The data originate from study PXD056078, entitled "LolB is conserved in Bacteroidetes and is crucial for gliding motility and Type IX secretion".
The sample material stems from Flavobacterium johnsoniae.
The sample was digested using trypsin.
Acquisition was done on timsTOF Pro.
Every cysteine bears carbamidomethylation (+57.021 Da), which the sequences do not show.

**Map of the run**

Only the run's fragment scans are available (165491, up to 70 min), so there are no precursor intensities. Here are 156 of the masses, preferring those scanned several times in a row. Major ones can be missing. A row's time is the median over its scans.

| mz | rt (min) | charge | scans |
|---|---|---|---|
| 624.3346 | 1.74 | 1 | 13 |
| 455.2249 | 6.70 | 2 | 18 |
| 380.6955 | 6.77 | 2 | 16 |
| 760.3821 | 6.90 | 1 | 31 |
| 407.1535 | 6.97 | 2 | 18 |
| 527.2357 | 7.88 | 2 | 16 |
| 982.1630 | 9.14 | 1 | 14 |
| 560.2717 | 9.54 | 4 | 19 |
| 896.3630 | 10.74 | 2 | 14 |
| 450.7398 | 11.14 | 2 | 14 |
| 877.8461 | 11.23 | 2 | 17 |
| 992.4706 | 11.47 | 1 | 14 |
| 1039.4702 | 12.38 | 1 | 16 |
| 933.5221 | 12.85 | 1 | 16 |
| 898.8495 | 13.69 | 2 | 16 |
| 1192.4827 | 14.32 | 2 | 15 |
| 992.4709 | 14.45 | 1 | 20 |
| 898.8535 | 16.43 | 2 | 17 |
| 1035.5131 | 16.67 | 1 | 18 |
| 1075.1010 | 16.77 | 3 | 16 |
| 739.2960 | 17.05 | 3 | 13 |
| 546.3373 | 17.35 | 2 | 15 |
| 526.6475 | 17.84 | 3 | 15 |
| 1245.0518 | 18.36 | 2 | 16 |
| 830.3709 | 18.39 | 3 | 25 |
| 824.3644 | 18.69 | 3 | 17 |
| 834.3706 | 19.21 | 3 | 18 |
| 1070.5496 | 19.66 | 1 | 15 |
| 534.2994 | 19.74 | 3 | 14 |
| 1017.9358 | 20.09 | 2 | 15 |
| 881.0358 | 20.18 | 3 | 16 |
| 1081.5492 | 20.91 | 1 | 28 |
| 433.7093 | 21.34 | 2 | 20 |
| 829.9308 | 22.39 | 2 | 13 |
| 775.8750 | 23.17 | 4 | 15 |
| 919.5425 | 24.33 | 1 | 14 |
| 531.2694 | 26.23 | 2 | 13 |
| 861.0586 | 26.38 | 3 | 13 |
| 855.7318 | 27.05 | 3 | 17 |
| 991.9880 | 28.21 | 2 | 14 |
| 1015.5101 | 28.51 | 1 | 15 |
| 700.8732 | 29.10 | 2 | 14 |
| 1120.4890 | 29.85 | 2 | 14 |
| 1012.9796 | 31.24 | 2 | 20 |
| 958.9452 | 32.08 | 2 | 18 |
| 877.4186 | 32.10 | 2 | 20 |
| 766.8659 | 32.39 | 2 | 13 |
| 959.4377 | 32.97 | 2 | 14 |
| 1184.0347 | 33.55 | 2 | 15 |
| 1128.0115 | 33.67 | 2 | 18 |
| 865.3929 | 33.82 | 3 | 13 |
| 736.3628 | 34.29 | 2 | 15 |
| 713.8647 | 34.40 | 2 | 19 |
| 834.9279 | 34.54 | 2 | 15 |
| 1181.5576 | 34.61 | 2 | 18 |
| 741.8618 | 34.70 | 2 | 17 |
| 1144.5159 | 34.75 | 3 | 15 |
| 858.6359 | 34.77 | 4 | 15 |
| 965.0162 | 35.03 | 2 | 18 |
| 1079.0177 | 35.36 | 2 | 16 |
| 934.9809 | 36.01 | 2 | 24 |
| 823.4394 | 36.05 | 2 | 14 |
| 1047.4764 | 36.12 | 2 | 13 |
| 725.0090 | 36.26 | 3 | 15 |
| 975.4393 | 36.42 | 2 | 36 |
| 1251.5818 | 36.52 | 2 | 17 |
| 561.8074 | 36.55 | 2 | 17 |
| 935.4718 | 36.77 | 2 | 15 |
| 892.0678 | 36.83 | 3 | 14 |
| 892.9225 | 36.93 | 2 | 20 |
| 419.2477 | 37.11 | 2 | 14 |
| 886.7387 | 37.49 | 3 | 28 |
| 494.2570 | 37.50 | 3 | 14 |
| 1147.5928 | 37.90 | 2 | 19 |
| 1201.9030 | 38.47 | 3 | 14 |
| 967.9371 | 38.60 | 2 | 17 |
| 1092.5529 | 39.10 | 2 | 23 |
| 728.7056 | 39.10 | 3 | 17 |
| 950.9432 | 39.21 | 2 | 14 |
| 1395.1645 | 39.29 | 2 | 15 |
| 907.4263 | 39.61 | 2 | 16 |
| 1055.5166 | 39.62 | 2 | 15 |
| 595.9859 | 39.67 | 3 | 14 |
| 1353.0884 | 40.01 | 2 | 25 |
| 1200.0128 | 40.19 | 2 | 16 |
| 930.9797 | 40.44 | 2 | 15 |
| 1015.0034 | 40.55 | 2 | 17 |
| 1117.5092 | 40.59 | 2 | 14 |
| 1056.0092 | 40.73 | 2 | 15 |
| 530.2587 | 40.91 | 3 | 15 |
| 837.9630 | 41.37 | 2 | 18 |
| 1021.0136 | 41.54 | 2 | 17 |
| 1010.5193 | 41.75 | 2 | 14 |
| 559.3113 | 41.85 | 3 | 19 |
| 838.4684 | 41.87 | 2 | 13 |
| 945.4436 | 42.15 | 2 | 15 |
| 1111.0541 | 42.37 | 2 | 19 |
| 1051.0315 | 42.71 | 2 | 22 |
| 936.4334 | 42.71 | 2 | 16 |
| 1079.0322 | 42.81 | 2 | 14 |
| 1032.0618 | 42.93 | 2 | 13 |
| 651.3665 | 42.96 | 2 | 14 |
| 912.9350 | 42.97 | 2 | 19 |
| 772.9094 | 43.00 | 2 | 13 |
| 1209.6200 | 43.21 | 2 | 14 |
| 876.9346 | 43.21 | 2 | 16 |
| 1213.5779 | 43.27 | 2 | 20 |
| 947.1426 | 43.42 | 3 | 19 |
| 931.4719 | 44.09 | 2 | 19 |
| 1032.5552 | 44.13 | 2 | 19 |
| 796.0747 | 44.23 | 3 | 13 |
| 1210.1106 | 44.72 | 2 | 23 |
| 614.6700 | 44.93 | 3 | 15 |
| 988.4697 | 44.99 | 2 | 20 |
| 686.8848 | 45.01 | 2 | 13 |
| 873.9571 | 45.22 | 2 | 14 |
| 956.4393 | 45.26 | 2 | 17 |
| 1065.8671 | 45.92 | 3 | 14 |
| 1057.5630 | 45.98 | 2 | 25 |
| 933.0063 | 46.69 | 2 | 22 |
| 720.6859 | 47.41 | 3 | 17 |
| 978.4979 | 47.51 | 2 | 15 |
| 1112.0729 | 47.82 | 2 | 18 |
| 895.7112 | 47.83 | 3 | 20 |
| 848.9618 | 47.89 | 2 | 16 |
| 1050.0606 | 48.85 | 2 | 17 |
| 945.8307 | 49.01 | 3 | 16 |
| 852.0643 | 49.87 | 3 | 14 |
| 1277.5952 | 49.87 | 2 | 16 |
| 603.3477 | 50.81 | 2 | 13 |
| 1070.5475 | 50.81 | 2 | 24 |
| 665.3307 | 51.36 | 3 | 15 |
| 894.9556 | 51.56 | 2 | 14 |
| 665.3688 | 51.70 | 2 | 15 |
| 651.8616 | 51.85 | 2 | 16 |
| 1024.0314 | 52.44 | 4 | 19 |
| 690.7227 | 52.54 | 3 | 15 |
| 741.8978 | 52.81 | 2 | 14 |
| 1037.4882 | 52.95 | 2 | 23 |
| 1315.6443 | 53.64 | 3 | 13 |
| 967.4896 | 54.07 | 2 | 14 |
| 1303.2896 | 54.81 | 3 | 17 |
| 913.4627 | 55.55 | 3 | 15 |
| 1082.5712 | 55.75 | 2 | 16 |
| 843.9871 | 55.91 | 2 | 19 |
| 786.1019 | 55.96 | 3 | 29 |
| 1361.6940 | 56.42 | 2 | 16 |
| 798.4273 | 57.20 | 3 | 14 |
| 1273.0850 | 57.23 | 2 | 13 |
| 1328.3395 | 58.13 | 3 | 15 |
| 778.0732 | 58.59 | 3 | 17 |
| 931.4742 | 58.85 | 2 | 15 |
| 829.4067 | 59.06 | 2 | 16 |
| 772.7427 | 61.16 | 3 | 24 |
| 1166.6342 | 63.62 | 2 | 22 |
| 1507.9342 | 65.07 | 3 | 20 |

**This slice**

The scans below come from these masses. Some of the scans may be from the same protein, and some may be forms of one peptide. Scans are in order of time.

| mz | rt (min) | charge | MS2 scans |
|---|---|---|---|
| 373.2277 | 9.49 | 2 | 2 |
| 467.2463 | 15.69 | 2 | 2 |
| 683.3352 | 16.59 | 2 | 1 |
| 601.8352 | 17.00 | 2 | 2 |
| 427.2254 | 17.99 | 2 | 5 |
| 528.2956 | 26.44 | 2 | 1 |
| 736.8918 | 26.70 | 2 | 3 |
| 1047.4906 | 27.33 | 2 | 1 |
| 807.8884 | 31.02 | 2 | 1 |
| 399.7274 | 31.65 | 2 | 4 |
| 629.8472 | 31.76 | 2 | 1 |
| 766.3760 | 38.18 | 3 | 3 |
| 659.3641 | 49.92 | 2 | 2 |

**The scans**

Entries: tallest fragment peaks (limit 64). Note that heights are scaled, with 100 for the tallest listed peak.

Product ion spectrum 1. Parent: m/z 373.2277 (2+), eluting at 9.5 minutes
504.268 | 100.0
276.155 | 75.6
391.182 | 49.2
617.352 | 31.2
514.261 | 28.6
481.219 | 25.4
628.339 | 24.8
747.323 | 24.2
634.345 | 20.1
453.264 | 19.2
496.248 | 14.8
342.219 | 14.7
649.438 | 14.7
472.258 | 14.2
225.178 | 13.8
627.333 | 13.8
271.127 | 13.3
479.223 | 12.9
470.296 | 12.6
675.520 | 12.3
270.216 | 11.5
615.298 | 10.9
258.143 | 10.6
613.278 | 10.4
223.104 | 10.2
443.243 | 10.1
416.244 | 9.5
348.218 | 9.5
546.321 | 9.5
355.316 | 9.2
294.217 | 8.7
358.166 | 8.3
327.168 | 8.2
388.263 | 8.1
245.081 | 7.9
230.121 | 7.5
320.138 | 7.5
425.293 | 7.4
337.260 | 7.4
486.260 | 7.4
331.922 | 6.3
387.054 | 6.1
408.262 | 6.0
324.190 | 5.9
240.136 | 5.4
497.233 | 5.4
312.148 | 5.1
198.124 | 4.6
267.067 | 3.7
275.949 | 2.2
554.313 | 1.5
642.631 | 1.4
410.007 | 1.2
Putative peptide: no confident match

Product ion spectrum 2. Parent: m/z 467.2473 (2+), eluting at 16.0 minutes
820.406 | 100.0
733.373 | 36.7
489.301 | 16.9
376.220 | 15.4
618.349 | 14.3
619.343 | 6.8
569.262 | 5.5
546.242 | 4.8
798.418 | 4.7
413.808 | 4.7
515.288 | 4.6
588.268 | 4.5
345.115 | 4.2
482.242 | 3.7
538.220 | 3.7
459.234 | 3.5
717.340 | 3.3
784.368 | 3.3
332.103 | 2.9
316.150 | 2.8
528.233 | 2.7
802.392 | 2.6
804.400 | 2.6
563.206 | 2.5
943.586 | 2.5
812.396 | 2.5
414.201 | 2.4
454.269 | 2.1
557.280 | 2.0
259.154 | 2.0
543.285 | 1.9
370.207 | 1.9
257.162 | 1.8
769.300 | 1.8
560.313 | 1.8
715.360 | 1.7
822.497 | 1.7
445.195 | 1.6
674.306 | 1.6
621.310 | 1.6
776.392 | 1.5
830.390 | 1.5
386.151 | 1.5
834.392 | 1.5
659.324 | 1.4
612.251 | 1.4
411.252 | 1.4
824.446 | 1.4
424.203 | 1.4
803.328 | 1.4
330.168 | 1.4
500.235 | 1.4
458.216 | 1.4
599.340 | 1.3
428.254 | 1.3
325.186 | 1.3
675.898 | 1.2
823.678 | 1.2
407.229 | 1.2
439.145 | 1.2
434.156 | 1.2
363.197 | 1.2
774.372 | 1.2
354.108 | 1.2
Putative peptide: ISDELTQK
Confidence: near certain
Source protein: D-alanine--D-alanine ligase (ddl, A5FGN3)
Marked peaks:
820.406 | 100.0 [y7]
733.373 | 36.7 [y6]
489.301 | 16.9 [y4]
376.220 | 15.4 [y3]
618.349 | 14.3 [y5]
619.343 | 6.8 [none]
569.262 | 5.5 [none]
546.242 | 4.8 [none]
798.418 | 4.7 [none]
413.808 | 4.7 [none]
515.288 | 4.6 [none]
588.268 | 4.5 [none]
345.115 | 4.2 [none]
482.242 | 3.7 [none]
538.220 | 3.7 [none]
459.234 | 3.5 [none]
717.340 | 3.3 [none]
784.368 | 3.3 [none]
332.103 | 2.9 [none]
316.150 | 2.8 [b3]
528.233 | 2.7 [none]
802.392 | 2.6 [y7-H2O]
804.400 | 2.6 [none]
563.206 | 2.5 [none]
943.586 | 2.5 [none]
812.396 | 2.5 [none]
414.201 | 2.4 [none]
454.269 | 2.1 [none]
557.280 | 2.0 [none]
259.154 | 2.0 [none]
543.285 | 1.9 [none]
370.207 | 1.9 [none]
257.162 | 1.8 [y2-H2O]
769.300 | 1.8 [none]
560.313 | 1.8 [none]
715.360 | 1.7 [y6-H2O]
822.497 | 1.7 [none]
445.195 | 1.6 [b4]
674.306 | 1.6 [none]
621.310 | 1.6 [none]
776.392 | 1.5 [none]
830.390 | 1.5 [none]
386.151 | 1.5 [none]
834.392 | 1.5 [none]
659.324 | 1.4 [b6]
612.251 | 1.4 [none]
411.252 | 1.4 [none]
824.446 | 1.4 [none]
424.203 | 1.4 [none]
803.328 | 1.4 [none]
330.168 | 1.4 [none]
500.235 | 1.4 [none]
458.216 | 1.4 [none]
599.340 | 1.3 [none]
428.254 | 1.3 [none]
325.186 | 1.3 [none]
675.898 | 1.2 [none]
823.678 | 1.2 [none]
407.229 | 1.2 [none]
439.145 | 1.2 [none]
434.156 | 1.2 [none]
363.197 | 1.2 [none]
774.372 | 1.2 [none]
354.108 | 1.2 [none]

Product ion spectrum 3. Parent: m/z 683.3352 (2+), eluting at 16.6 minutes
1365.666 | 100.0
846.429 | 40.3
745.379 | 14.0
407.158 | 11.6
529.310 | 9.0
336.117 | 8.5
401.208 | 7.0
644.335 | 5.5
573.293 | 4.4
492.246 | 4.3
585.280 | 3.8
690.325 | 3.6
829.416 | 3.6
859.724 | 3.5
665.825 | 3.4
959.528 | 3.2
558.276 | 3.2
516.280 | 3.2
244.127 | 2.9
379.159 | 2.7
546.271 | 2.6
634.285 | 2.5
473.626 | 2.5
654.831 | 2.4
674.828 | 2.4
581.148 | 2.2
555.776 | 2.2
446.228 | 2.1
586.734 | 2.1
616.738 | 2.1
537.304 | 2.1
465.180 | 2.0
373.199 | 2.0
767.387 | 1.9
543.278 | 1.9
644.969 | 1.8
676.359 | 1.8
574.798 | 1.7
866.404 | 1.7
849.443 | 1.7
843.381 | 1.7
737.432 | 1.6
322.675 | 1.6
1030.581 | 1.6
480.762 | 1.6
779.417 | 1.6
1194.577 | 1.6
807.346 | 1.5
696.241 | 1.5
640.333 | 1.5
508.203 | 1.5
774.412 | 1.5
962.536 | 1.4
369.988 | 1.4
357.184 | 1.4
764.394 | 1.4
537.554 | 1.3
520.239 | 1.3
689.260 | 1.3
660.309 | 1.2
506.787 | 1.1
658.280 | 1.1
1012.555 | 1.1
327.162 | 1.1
Putative peptide: no confident match

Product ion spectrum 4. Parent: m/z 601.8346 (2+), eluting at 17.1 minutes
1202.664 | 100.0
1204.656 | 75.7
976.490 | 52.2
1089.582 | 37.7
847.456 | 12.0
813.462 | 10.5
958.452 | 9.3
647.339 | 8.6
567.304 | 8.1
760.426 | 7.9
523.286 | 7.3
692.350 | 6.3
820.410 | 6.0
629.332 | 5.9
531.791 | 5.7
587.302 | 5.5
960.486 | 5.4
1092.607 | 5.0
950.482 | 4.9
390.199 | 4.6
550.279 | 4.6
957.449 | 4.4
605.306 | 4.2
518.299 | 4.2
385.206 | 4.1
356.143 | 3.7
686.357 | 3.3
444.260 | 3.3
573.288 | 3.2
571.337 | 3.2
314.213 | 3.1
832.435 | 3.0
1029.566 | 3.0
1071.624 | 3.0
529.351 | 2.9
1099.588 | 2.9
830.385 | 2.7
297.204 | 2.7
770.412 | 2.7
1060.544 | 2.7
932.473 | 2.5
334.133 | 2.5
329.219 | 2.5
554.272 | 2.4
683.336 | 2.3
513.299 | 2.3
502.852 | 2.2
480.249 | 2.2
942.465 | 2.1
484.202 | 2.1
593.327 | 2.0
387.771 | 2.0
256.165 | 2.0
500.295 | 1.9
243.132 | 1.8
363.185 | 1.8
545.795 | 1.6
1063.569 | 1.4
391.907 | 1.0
Putative peptide: LIESIEKNEK
Confidence: near certain
Source protein: Transcriptional regulator, XRE family (Fjoh_0686, A5FM45)
Marked peaks:
1202.664 | 100.0 [precursor]
1204.656 | 75.7 [none]
976.490 | 52.2 [y8]
1089.582 | 37.7 [y9]
847.456 | 12.0 [y7]
813.462 | 10.5 [b7]
958.452 | 9.3 [none]
647.339 | 8.6 [y5]
567.304 | 8.1 [none]
760.426 | 7.9 [y6]
523.286 | 7.3 [none]
692.350 | 6.3 [none]
820.410 | 6.0 [none]
629.332 | 5.9 [y5-H2O]
531.791 | 5.7 [none]
587.302 | 5.5 [none]
960.486 | 5.4 [none]
1092.607 | 5.0 [none]
950.482 | 4.9 [none]
390.199 | 4.6 [y3]
550.279 | 4.6 [none]
957.449 | 4.4 [none]
605.306 | 4.2 [none]
518.299 | 4.2 [y4]
385.206 | 4.1 [none]
356.143 | 3.7 [none]
686.357 | 3.3 [none]
444.260 | 3.3 [none]
573.288 | 3.2 [none]
571.337 | 3.2 [none]
314.213 | 3.1 [none]
832.435 | 3.0 [none]
1029.566 | 3.0 [none]
1071.624 | 3.0 [none]
529.351 | 2.9 [none]
1099.588 | 2.9 [none]
830.385 | 2.7 [none]
297.204 | 2.7 [none]
770.412 | 2.7 [none]
1060.544 | 2.7 [none]
932.473 | 2.5 [none]
334.133 | 2.5 [none]
329.219 | 2.5 [none]
554.272 | 2.4 [none]
683.336 | 2.3 [none]
513.299 | 2.3 [none]
502.852 | 2.2 [none]
480.249 | 2.2 [none]
942.465 | 2.1 [none]
484.202 | 2.1 [none]
593.327 | 2.0 [precursor-NH3++]
387.771 | 2.0 [none]
256.165 | 2.0 [none]
500.295 | 1.9 [none]
243.132 | 1.8 [none]
363.185 | 1.8 [none]
545.795 | 1.6 [none]
1063.569 | 1.4 [none]
391.907 | 1.0 [none]

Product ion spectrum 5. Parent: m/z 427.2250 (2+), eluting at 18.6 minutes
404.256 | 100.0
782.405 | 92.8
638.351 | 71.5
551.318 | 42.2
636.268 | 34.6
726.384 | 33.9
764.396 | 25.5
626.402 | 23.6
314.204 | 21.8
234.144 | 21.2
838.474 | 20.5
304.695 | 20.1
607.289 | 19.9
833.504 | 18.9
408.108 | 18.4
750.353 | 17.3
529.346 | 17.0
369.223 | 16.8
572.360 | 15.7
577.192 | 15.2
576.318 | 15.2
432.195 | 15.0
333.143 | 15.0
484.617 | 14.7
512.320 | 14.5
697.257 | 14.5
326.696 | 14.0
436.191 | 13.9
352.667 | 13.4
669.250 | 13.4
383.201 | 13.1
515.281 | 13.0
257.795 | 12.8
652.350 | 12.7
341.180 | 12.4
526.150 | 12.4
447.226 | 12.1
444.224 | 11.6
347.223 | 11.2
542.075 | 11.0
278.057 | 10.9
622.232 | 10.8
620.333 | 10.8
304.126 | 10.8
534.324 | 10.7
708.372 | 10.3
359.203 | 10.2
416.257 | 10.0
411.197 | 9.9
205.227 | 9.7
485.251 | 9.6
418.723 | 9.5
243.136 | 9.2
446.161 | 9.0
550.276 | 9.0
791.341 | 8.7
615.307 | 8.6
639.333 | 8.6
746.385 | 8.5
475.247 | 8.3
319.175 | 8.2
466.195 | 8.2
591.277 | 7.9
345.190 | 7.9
Putative peptide: AGSSFGISK
Confidence: near certain
Source protein: D-alanine--D-alanine ligase (ddl, A5FGN3)
Marked peaks:
404.256 | 100.0 [y4]
782.405 | 92.8 [y8]
638.351 | 71.5 [y6]
551.318 | 42.2 [y5]
636.268 | 34.6 [none]
726.384 | 33.9 [none]
764.396 | 25.5 [y8-H2O]
626.402 | 23.6 [none]
314.204 | 21.8 [none]
234.144 | 21.2 [y2]
838.474 | 20.5 [none]
304.695 | 20.1 [none]
607.289 | 19.9 [none]
833.504 | 18.9 [none]
408.108 | 18.4 [none]
750.353 | 17.3 [none]
529.346 | 17.0 [none]
369.223 | 16.8 [none]
572.360 | 15.7 [none]
577.192 | 15.2 [none]
576.318 | 15.2 [none]
432.195 | 15.0 [none]
333.143 | 15.0 [none]
484.617 | 14.7 [none]
512.320 | 14.5 [none]
697.257 | 14.5 [none]
326.696 | 14.0 [none]
436.191 | 13.9 [none]
352.667 | 13.4 [none]
669.250 | 13.4 [none]
383.201 | 13.1 [none]
515.281 | 13.0 [none]
257.795 | 12.8 [none]
652.350 | 12.7 [none]
341.180 | 12.4 [none]
526.150 | 12.4 [none]
447.226 | 12.1 [none]
444.224 | 11.6 [none]
347.223 | 11.2 [y3]
542.075 | 11.0 [none]
278.057 | 10.9 [none]
622.232 | 10.8 [none]
620.333 | 10.8 [y6-H2O]
304.126 | 10.8 [none]
534.324 | 10.7 [none]
708.372 | 10.3 [none]
359.203 | 10.2 [none]
416.257 | 10.0 [none]
411.197 | 9.9 [none]
205.227 | 9.7 [none]
485.251 | 9.6 [none]
418.723 | 9.5 [none]
243.136 | 9.2 [none]
446.161 | 9.0 [none]
550.276 | 9.0 [none]
791.341 | 8.7 [none]
615.307 | 8.6 [none]
639.333 | 8.6 [none]
746.385 | 8.5 [none]
475.247 | 8.3 [none]
319.175 | 8.2 [none]
466.195 | 8.2 [none]
591.277 | 7.9 [none]
345.190 | 7.9 [none]

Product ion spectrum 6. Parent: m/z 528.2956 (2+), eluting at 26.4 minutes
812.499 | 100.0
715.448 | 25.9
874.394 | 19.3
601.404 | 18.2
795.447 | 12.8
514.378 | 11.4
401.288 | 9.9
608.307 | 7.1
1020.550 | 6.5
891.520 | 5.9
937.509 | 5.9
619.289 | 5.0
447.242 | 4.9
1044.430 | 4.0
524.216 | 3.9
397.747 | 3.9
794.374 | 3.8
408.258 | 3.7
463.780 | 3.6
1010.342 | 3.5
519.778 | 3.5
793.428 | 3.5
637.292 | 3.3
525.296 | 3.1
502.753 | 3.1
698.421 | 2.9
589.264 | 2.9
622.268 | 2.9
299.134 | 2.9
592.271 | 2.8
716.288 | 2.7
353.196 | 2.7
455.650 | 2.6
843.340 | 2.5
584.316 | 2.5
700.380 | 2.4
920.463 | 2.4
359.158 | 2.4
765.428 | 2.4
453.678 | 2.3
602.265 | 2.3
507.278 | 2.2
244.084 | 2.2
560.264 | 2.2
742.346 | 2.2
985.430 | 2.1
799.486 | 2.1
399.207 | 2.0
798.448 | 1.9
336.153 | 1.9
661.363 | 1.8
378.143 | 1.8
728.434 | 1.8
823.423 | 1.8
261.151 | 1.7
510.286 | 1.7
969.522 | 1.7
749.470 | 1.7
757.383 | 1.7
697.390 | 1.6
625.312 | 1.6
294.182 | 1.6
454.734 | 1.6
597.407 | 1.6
Putative peptide: ENPNSIIIR
Confidence: near certain
Source protein: dTDP-4-dehydrorhamnose reductase (Fjoh_0332, A5FN47)
Marked peaks:
812.499 | 100.0 [y7]
715.448 | 25.9 [y6]
874.394 | 19.3 [none]
601.404 | 18.2 [y5]
795.447 | 12.8 [none]
514.378 | 11.4 [y4]
401.288 | 9.9 [y3]
608.307 | 7.1 [none]
1020.550 | 6.5 [none]
891.520 | 5.9 [none]
937.509 | 5.9 [none]
619.289 | 5.0 [none]
447.242 | 4.9 [none]
1044.430 | 4.0 [none]
524.216 | 3.9 [b5-H2O]
397.747 | 3.9 [y7-H2O++]
794.374 | 3.8 [none]
408.258 | 3.7 [none]
463.780 | 3.6 [y8++]
1010.342 | 3.5 [none]
519.778 | 3.5 [precursor-NH3++]
793.428 | 3.5 [none]
637.292 | 3.3 [b6-H2O]
525.296 | 3.1 [none]
502.753 | 3.1 [none]
698.421 | 2.9 [y6-NH3]
589.264 | 2.9 [none]
622.268 | 2.9 [none]
299.134 | 2.9 [internal PNS]
592.271 | 2.8 [none]
716.288 | 2.7 [none]
353.196 | 2.7 [none]
455.650 | 2.6 [none]
843.340 | 2.5 [none]
584.316 | 2.5 [none]
700.380 | 2.4 [none]
920.463 | 2.4 [none]
359.158 | 2.4 [none]
765.428 | 2.4 [none]
453.678 | 2.3 [none]
602.265 | 2.3 [none]
507.278 | 2.2 [none]
244.084 | 2.2 [none]
560.264 | 2.2 [none]
742.346 | 2.2 [none]
985.430 | 2.1 [none]
799.486 | 2.1 [none]
399.207 | 2.0 [none]
798.448 | 1.9 [none]
336.153 | 1.9 [none]
661.363 | 1.8 [none]
378.143 | 1.8 [none]
728.434 | 1.8 [none]
823.423 | 1.8 [none]
261.151 | 1.7 [none]
510.286 | 1.7 [none]
969.522 | 1.7 [none]
749.470 | 1.7 [none]
757.383 | 1.7 [none]
697.390 | 1.6 [none]
625.312 | 1.6 [none]
294.182 | 1.6 [none]
454.734 | 1.6 [none]
597.407 | 1.6 [none]

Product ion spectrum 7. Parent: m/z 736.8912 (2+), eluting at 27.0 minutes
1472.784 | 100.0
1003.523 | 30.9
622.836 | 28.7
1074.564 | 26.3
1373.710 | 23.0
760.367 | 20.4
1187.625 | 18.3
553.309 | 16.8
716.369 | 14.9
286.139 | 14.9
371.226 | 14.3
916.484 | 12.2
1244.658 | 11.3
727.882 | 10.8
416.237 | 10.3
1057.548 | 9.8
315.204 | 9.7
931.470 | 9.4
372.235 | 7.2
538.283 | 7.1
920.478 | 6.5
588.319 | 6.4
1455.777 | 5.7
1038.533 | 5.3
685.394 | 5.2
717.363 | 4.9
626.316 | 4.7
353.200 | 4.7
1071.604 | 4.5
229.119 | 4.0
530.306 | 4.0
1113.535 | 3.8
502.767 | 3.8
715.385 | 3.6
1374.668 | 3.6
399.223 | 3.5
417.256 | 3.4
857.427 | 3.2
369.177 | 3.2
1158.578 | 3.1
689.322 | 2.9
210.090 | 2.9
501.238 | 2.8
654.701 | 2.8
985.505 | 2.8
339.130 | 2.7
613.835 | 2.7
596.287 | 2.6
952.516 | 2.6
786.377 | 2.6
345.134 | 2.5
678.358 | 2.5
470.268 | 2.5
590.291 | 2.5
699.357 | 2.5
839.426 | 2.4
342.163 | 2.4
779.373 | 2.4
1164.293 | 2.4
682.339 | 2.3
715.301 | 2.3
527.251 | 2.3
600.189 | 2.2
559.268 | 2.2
Putative peptide: VEGIASSLYHTPAK
Confidence: near certain
Source protein: dTDP-4-dehydrorhamnose reductase (Fjoh_0332, A5FN47)
Marked peaks:
1472.784 | 100.0 [precursor]
1003.523 | 30.9 [y9]
622.836 | 28.7 [y12++]
1074.564 | 26.3 [y10]
1373.710 | 23.0 [y13]
760.367 | 20.4 [none]
1187.625 | 18.3 [y11]
553.309 | 16.8 [y5]
716.369 | 14.9 [y6]
286.139 | 14.9 [b3]
371.226 | 14.3 [none]
916.484 | 12.2 [y8]
1244.658 | 11.3 [y12]
727.882 | 10.8 [precursor-H2O++]
416.237 | 10.3 [none]
1057.548 | 9.8 [b10]
315.204 | 9.7 [y3]
931.470 | 9.4 [none]
372.235 | 7.2 [none]
538.283 | 7.1 [none]
920.478 | 6.5 [b9]
588.319 | 6.4 [none]
1455.777 | 5.7 [none]
1038.533 | 5.3 [none]
685.394 | 5.2 [none]
717.363 | 4.9 [none]
626.316 | 4.7 [b7-H2O]
353.200 | 4.7 [none]
1071.604 | 4.5 [none]
229.119 | 4.0 [b2]
530.306 | 4.0 [none]
1113.535 | 3.8 [none]
502.767 | 3.8 [none]
715.385 | 3.6 [none]
1374.668 | 3.6 [none]
399.223 | 3.5 [b4]
417.256 | 3.4 [none]
857.427 | 3.2 [none]
369.177 | 3.2 [none]
1158.578 | 3.1 [b11]
689.322 | 2.9 [none]
210.090 | 2.9 [none]
501.238 | 2.8 [none]
654.701 | 2.8 [none]
985.505 | 2.8 [y9-H2O]
339.130 | 2.7 [none]
613.835 | 2.7 [y12-H2O++]
596.287 | 2.6 [none]
952.516 | 2.6 [none]
786.377 | 2.6 [none]
345.134 | 2.5 [none]
678.358 | 2.5 [y13-H2O++]
470.268 | 2.5 [b5]
590.291 | 2.5 [none]
699.357 | 2.5 [y6-NH3]
839.426 | 2.4 [none]
342.163 | 2.4 [none]
779.373 | 2.4 [none]
1164.293 | 2.4 [none]
682.339 | 2.3 [none]
715.301 | 2.3 [none]
527.251 | 2.3 [none]
600.189 | 2.2 [none]
559.268 | 2.2 [none]

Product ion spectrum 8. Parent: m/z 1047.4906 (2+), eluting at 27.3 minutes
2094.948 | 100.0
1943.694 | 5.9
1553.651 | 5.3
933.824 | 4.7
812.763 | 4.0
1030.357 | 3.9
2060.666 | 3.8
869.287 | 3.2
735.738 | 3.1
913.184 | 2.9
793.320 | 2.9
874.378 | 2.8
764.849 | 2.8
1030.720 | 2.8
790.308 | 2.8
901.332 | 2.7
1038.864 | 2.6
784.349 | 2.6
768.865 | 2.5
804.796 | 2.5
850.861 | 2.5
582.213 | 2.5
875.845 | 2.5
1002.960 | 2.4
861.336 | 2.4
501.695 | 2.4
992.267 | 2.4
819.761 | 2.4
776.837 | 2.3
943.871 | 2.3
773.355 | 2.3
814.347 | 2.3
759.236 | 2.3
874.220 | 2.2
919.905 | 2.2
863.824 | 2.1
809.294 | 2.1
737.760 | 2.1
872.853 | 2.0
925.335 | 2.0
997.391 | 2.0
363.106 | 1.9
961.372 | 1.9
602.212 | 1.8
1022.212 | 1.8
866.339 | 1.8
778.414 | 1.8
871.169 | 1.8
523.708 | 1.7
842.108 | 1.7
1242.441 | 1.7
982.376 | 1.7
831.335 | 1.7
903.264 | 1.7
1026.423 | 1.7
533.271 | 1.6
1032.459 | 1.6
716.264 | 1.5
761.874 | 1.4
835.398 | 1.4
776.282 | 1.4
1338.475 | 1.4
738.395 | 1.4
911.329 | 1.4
Putative peptide: (-17.03)-QTNPWKMYVGASGTGDRDK
Confidence: toss-up
Source protein: Conjugative transposon protein TraJ (BKM63_20565, A0A1J7BP21), if the peptide is right
Marked peaks:
2094.948 | 100.0 [none]
1943.694 | 5.9 [none]
1553.651 | 5.3 [none]
933.824 | 4.7 [none]
812.763 | 4.0 [none]
1030.357 | 3.9 [none]
2060.666 | 3.8 [none]
869.287 | 3.2 [none]
735.738 | 3.1 [none]
913.184 | 2.9 [none]
793.320 | 2.9 [none]
874.378 | 2.8 [none]
764.849 | 2.8 [none]
1030.720 | 2.8 [none]
790.308 | 2.8 [none]
901.332 | 2.7 [none]
1038.864 | 2.6 [none]
784.349 | 2.6 [none]
768.865 | 2.5 [none]
804.796 | 2.5 [none]
850.861 | 2.5 [none]
582.213 | 2.5 [none]
875.845 | 2.5 [none]
1002.960 | 2.4 [none]
861.336 | 2.4 [none]
501.695 | 2.4 [none]
992.267 | 2.4 [none]
819.761 | 2.4 [none]
776.837 | 2.3 [none]
943.871 | 2.3 [none]
773.355 | 2.3 [none]
814.347 | 2.3 [none]
759.236 | 2.3 [none]
874.220 | 2.2 [none]
919.905 | 2.2 [none]
863.824 | 2.1 [none]
809.294 | 2.1 [none]
737.760 | 2.1 [none]
872.853 | 2.0 [none]
925.335 | 2.0 [none]
997.391 | 2.0 [none]
363.106 | 1.9 [none]
961.372 | 1.9 [none]
602.212 | 1.8 [none]
1022.212 | 1.8 [none]
866.339 | 1.8 [none]
778.414 | 1.8 [none]
871.169 | 1.8 [none]
523.708 | 1.7 [none]
842.108 | 1.7 [none]
1242.441 | 1.7 [none]
982.376 | 1.7 [none]
831.335 | 1.7 [none]
903.264 | 1.7 [none]
1026.423 | 1.7 [none]
533.271 | 1.6 [y4]
1032.459 | 1.6 [b8]
716.264 | 1.5 [none]
761.874 | 1.4 [none]
835.398 | 1.4 [y8]
776.282 | 1.4 [none]
1338.475 | 1.4 [none]
738.395 | 1.4 [none]
911.329 | 1.4 [none]

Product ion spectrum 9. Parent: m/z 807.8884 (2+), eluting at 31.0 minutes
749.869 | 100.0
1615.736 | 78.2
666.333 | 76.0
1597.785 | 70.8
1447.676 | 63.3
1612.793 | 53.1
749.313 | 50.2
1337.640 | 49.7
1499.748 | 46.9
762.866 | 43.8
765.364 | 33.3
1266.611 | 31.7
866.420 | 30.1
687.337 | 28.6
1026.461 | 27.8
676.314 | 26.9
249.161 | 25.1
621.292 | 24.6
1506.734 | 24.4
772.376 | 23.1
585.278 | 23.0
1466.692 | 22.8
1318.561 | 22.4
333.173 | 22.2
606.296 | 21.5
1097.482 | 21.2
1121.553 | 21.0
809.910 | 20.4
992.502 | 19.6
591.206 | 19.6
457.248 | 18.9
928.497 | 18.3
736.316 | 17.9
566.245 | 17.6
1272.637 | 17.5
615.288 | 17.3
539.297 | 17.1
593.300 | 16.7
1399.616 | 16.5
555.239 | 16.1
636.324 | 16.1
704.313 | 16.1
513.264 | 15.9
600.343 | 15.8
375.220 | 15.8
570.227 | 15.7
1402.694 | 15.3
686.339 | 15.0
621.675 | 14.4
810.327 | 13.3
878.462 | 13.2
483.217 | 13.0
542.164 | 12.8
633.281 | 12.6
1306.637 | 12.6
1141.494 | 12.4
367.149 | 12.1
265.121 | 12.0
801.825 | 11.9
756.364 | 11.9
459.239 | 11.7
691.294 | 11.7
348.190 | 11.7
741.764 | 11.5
Putative peptide: TYEQNIEAQYLDK
Confidence: very likely
Source protein: 2-amino-4-hydroxy-6-hydroxymethyldihydropteridine pyrophosphokinase (Fjoh_1719, A5FJ71)
Marked peaks:
749.869 | 100.0 [none]
1615.736 | 78.2 [none]
666.333 | 76.0 [y5]
1597.785 | 70.8 [none]
1447.676 | 63.3 [none]
1612.793 | 53.1 [none]
749.313 | 50.2 [none]
1337.640 | 49.7 [none]
1499.748 | 46.9 [none]
762.866 | 43.8 [none]
765.364 | 33.3 [none]
1266.611 | 31.7 [none]
866.420 | 30.1 [y7]
687.337 | 28.6 [none]
1026.461 | 27.8 [none]
676.314 | 26.9 [none]
249.161 | 25.1 [none]
621.292 | 24.6 [none]
1506.734 | 24.4 [none]
772.376 | 23.1 [none]
585.278 | 23.0 [none]
1466.692 | 22.8 [none]
1318.561 | 22.4 [none]
333.173 | 22.2 [none]
606.296 | 21.5 [none]
1097.482 | 21.2 [none]
1121.553 | 21.0 [none]
809.910 | 20.4 [none]
992.502 | 19.6 [none]
591.206 | 19.6 [none]
457.248 | 18.9 [none]
928.497 | 18.3 [none]
736.316 | 17.9 [none]
566.245 | 17.6 [none]
1272.637 | 17.5 [none]
615.288 | 17.3 [none]
539.297 | 17.1 [none]
593.300 | 16.7 [none]
1399.616 | 16.5 [none]
555.239 | 16.1 [none]
636.324 | 16.1 [none]
704.313 | 16.1 [none]
513.264 | 15.9 [none]
600.343 | 15.8 [none]
375.220 | 15.8 [y3]
570.227 | 15.7 [none]
1402.694 | 15.3 [none]
686.339 | 15.0 [none]
621.675 | 14.4 [none]
810.327 | 13.3 [none]
878.462 | 13.2 [none]
483.217 | 13.0 [none]
542.164 | 12.8 [none]
633.281 | 12.6 [none]
1306.637 | 12.6 [none]
1141.494 | 12.4 [none]
367.149 | 12.1 [none]
265.121 | 12.0 [b2]
801.825 | 11.9 [none]
756.364 | 11.9 [none]
459.239 | 11.7 [none]
691.294 | 11.7 [none]
348.190 | 11.7 [none]
741.764 | 11.5 [none]

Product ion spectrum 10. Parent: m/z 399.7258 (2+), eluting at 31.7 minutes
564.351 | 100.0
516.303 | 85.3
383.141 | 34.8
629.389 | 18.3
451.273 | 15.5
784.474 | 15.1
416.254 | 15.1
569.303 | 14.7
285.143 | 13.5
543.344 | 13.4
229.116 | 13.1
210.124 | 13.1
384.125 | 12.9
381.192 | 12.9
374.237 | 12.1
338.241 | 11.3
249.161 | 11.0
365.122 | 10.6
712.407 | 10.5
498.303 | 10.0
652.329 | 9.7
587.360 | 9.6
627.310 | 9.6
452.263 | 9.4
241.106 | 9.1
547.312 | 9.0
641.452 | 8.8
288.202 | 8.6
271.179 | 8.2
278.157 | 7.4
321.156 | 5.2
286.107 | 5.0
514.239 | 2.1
Putative peptide: unidentified

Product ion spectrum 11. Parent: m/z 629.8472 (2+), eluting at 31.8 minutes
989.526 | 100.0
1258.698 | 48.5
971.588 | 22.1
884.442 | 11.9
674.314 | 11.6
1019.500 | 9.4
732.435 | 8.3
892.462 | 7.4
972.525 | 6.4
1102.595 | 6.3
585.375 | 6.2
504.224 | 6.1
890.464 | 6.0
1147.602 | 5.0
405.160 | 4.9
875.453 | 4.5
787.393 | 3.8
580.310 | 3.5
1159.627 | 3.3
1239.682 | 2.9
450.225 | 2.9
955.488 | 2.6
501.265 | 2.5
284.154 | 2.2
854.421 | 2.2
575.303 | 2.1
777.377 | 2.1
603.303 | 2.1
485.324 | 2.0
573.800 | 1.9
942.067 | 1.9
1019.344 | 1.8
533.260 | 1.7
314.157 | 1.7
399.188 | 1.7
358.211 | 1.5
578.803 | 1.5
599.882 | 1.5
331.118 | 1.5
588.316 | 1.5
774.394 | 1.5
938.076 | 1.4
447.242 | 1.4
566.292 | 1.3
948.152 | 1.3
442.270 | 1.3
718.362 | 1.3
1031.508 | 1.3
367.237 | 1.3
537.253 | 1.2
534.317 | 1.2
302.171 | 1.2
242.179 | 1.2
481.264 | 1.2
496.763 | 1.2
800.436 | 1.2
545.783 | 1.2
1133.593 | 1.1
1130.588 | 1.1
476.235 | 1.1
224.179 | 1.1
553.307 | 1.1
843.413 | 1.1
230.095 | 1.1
Putative peptide: VGLPCFVKPNK
Confidence: very likely
Source protein: D-alanine--D-alanine ligase (ddl, A5FGN3)
Marked peaks:
989.526 | 100.0 [y8]
1258.698 | 48.5 [precursor]
971.588 | 22.1 [none]
884.442 | 11.9 [none]
674.314 | 11.6 [none]
1019.500 | 9.4 [none]
732.435 | 8.3 [y6]
892.462 | 7.4 [y7]
972.525 | 6.4 [none]
1102.595 | 6.3 [y9]
585.375 | 6.2 [y5]
504.224 | 6.1 [internal PCFV]
890.464 | 6.0 [none]
1147.602 | 5.0 [none]
405.160 | 4.9 [internal PCF]
875.453 | 4.5 [y7-NH3]
787.393 | 3.8 [none]
580.310 | 3.5 [y10++]
1159.627 | 3.3 [y10]
1239.682 | 2.9 [none]
450.225 | 2.9 [none]
955.488 | 2.6 [none]
501.265 | 2.5 [none]
284.154 | 2.2 [none]
854.421 | 2.2 [none]
575.303 | 2.1 [none]
777.377 | 2.1 [none]
603.303 | 2.1 [none]
485.324 | 2.0 [none]
573.800 | 1.9 [none]
942.067 | 1.9 [none]
1019.344 | 1.8 [none]
533.260 | 1.7 [none]
314.157 | 1.7 [none]
399.188 | 1.7 [none]
358.211 | 1.5 [y3]
578.803 | 1.5 [none]
599.882 | 1.5 [none]
331.118 | 1.5 [none]
588.316 | 1.5 [none]
774.394 | 1.5 [none]
938.076 | 1.4 [none]
447.242 | 1.4 [none]
566.292 | 1.3 [none]
948.152 | 1.3 [none]
442.270 | 1.3 [none]
718.362 | 1.3 [none]
1031.508 | 1.3 [none]
367.237 | 1.3 [b4]
537.253 | 1.2 [none]
534.317 | 1.2 [none]
302.171 | 1.2 [none]
242.179 | 1.2 [none]
481.264 | 1.2 [none]
496.763 | 1.2 [none]
800.436 | 1.2 [none]
545.783 | 1.2 [none]
1133.593 | 1.1 [none]
1130.588 | 1.1 [none]
476.235 | 1.1 [none]
224.179 | 1.1 [none]
553.307 | 1.1 [none]
843.413 | 1.1 [none]
230.095 | 1.1 [none]
Probable co-eluting peptide: LKELEDMIAAK/2 at m/z 630.85, with y7 777.377, y8 890.464, y9 1019.500, y10 1147.602

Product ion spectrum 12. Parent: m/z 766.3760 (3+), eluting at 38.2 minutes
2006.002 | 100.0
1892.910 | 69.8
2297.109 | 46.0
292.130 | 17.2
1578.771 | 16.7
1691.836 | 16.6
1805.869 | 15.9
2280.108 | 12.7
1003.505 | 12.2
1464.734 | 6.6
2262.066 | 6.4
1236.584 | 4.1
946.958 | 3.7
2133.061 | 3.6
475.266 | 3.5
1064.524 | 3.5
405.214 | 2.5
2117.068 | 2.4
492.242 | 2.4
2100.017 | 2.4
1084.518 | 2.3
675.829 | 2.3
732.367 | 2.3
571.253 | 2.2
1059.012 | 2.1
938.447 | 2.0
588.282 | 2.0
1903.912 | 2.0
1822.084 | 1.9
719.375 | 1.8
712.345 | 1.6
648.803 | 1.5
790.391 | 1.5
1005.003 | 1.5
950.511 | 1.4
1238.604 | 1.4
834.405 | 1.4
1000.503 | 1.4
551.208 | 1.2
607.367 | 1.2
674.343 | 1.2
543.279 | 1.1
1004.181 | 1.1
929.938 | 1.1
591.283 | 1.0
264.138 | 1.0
Putative peptide: unassigned

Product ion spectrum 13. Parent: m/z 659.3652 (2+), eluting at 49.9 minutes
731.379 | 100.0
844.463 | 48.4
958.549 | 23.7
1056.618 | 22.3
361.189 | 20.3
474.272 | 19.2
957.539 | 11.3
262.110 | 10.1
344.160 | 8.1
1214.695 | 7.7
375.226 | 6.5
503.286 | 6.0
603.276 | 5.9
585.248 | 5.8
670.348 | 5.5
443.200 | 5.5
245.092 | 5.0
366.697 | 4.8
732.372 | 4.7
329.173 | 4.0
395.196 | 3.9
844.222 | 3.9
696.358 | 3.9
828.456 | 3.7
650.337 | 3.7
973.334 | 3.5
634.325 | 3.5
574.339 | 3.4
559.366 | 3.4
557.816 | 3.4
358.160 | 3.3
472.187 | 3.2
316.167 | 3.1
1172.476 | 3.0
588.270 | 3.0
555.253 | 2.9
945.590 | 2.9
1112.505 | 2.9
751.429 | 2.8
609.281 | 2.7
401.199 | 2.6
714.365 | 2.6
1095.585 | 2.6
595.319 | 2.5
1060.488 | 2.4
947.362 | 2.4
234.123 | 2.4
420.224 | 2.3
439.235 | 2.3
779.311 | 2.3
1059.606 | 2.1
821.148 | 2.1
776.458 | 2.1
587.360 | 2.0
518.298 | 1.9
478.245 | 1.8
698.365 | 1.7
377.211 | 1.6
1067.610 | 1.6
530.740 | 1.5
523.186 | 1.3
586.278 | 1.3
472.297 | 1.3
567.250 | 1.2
Putative peptide: NFVLLPMQDLK
Confidence: near certain
Source protein: 2-amino-4-hydroxy-6-hydroxymethyldihydropteridine pyrophosphokinase (Fjoh_1719, A5FJ71)
Marked peaks:
731.379 | 100.0 [y6]
844.463 | 48.4 [y7]
958.549 | 23.7 [none]
1056.618 | 22.3 [y9]
361.189 | 20.3 [b3]
474.272 | 19.2 [b4]
957.539 | 11.3 [none]
262.110 | 10.1 [none]
344.160 | 8.1 [b3-NH3]
1214.695 | 7.7 [none]
375.226 | 6.5 [y3]
503.286 | 6.0 [y4]
603.276 | 5.9 [none]
585.248 | 5.8 [none]
670.348 | 5.5 [none]
443.200 | 5.5 [none]
245.092 | 5.0 [b2-NH3]
366.697 | 4.8 [none]
732.372 | 4.7 [none]
329.173 | 4.0 [none]
395.196 | 3.9 [none]
844.222 | 3.9 [none]
696.358 | 3.9 [none]
828.456 | 3.7 [none]
650.337 | 3.7 [none]
973.334 | 3.5 [none]
634.325 | 3.5 [y5]
574.339 | 3.4 [none]
559.366 | 3.4 [a5]
557.816 | 3.4 [none]
358.160 | 3.3 [none]
472.187 | 3.2 [internal PMQD]
316.167 | 3.1 [none]
1172.476 | 3.0 [none]
588.270 | 3.0 [none]
555.253 | 2.9 [none]
945.590 | 2.9 [none]
1112.505 | 2.9 [none]
751.429 | 2.8 [none]
609.281 | 2.7 [none]
401.199 | 2.6 [none]
714.365 | 2.6 [none]
1095.585 | 2.6 [none]
595.319 | 2.5 [none]
1060.488 | 2.4 [none]
947.362 | 2.4 [none]
234.123 | 2.4 [a2]
420.224 | 2.3 [none]
439.235 | 2.3 [none]
779.311 | 2.3 [none]
1059.606 | 2.1 [none]
821.148 | 2.1 [none]
776.458 | 2.1 [none]
587.360 | 2.0 [b5]
518.298 | 1.9 [none]
478.245 | 1.8 [none]
698.365 | 1.7 [none]
377.211 | 1.6 [none]
1067.610 | 1.6 [none]
530.740 | 1.5 [none]
523.186 | 1.3 [none]
586.278 | 1.3 [none]
472.297 | 1.3 [none]
567.250 | 1.2 [none]

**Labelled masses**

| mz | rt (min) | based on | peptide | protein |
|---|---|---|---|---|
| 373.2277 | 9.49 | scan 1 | unlabelled | - |
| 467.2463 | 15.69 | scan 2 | ISDELTQK | ddl |
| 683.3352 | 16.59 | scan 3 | unlabelled | - |
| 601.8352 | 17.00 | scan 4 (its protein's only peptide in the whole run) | LIESIEKNEK | Transcriptional regulator, XRE family (A5FM45) (rests on one peptide) |
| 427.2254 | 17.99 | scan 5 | AGSSFGISK | ddl |
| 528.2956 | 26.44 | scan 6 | ENPNSIIIR | dTDP-4-dehydrorhamnose reductase (A5FN47) |
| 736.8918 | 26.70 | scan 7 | VEGIASSLYHTPAK | dTDP-4-dehydrorhamnose reductase (A5FN47) |
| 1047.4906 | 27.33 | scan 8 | (-17.03)-QTNPWKMYVGASGTGDRDK (uncertain) | Conjugative transposon protein TraJ (A0A1J7BP21), if the peptide is right |
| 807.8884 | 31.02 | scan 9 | TYEQNIEAQYLDK | 2-amino-4-hydroxy-6-hydroxymethyldihydropteridine pyrophosphokinase (A5FJ71) |
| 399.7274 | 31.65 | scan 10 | unlabelled | - |
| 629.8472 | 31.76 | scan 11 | VGLPCFVKPNK | ddl |
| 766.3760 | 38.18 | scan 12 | unlabelled | - |
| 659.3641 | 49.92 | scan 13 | NFVLLPMQDLK | 2-amino-4-hydroxy-6-hydroxymethyldihydropteridine pyrophosphokinase (A5FJ71) |

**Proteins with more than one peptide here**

- Scans 2, 5 and 11: 3 peptides of D-alanine--D-alanine ligase (ddl, A5FGN3). These scans cover residues 151-170 and 246-253 of its 323 residues.
- Scans 6 and 7: 2 peptides of dTDP-4-dehydrorhamnose reductase (Fjoh_0332, A5FN47). These scans cover residues 141-149 and 236-249 of its 281 residues.
- Scans 9 and 13: 2 peptides of 2-amino-4-hydroxy-6-hydroxymethyldihydropteridine pyrophosphokinase (Fjoh_1719, A5FJ71). These scans cover residues 125-135 and 319-331 of its 377 residues.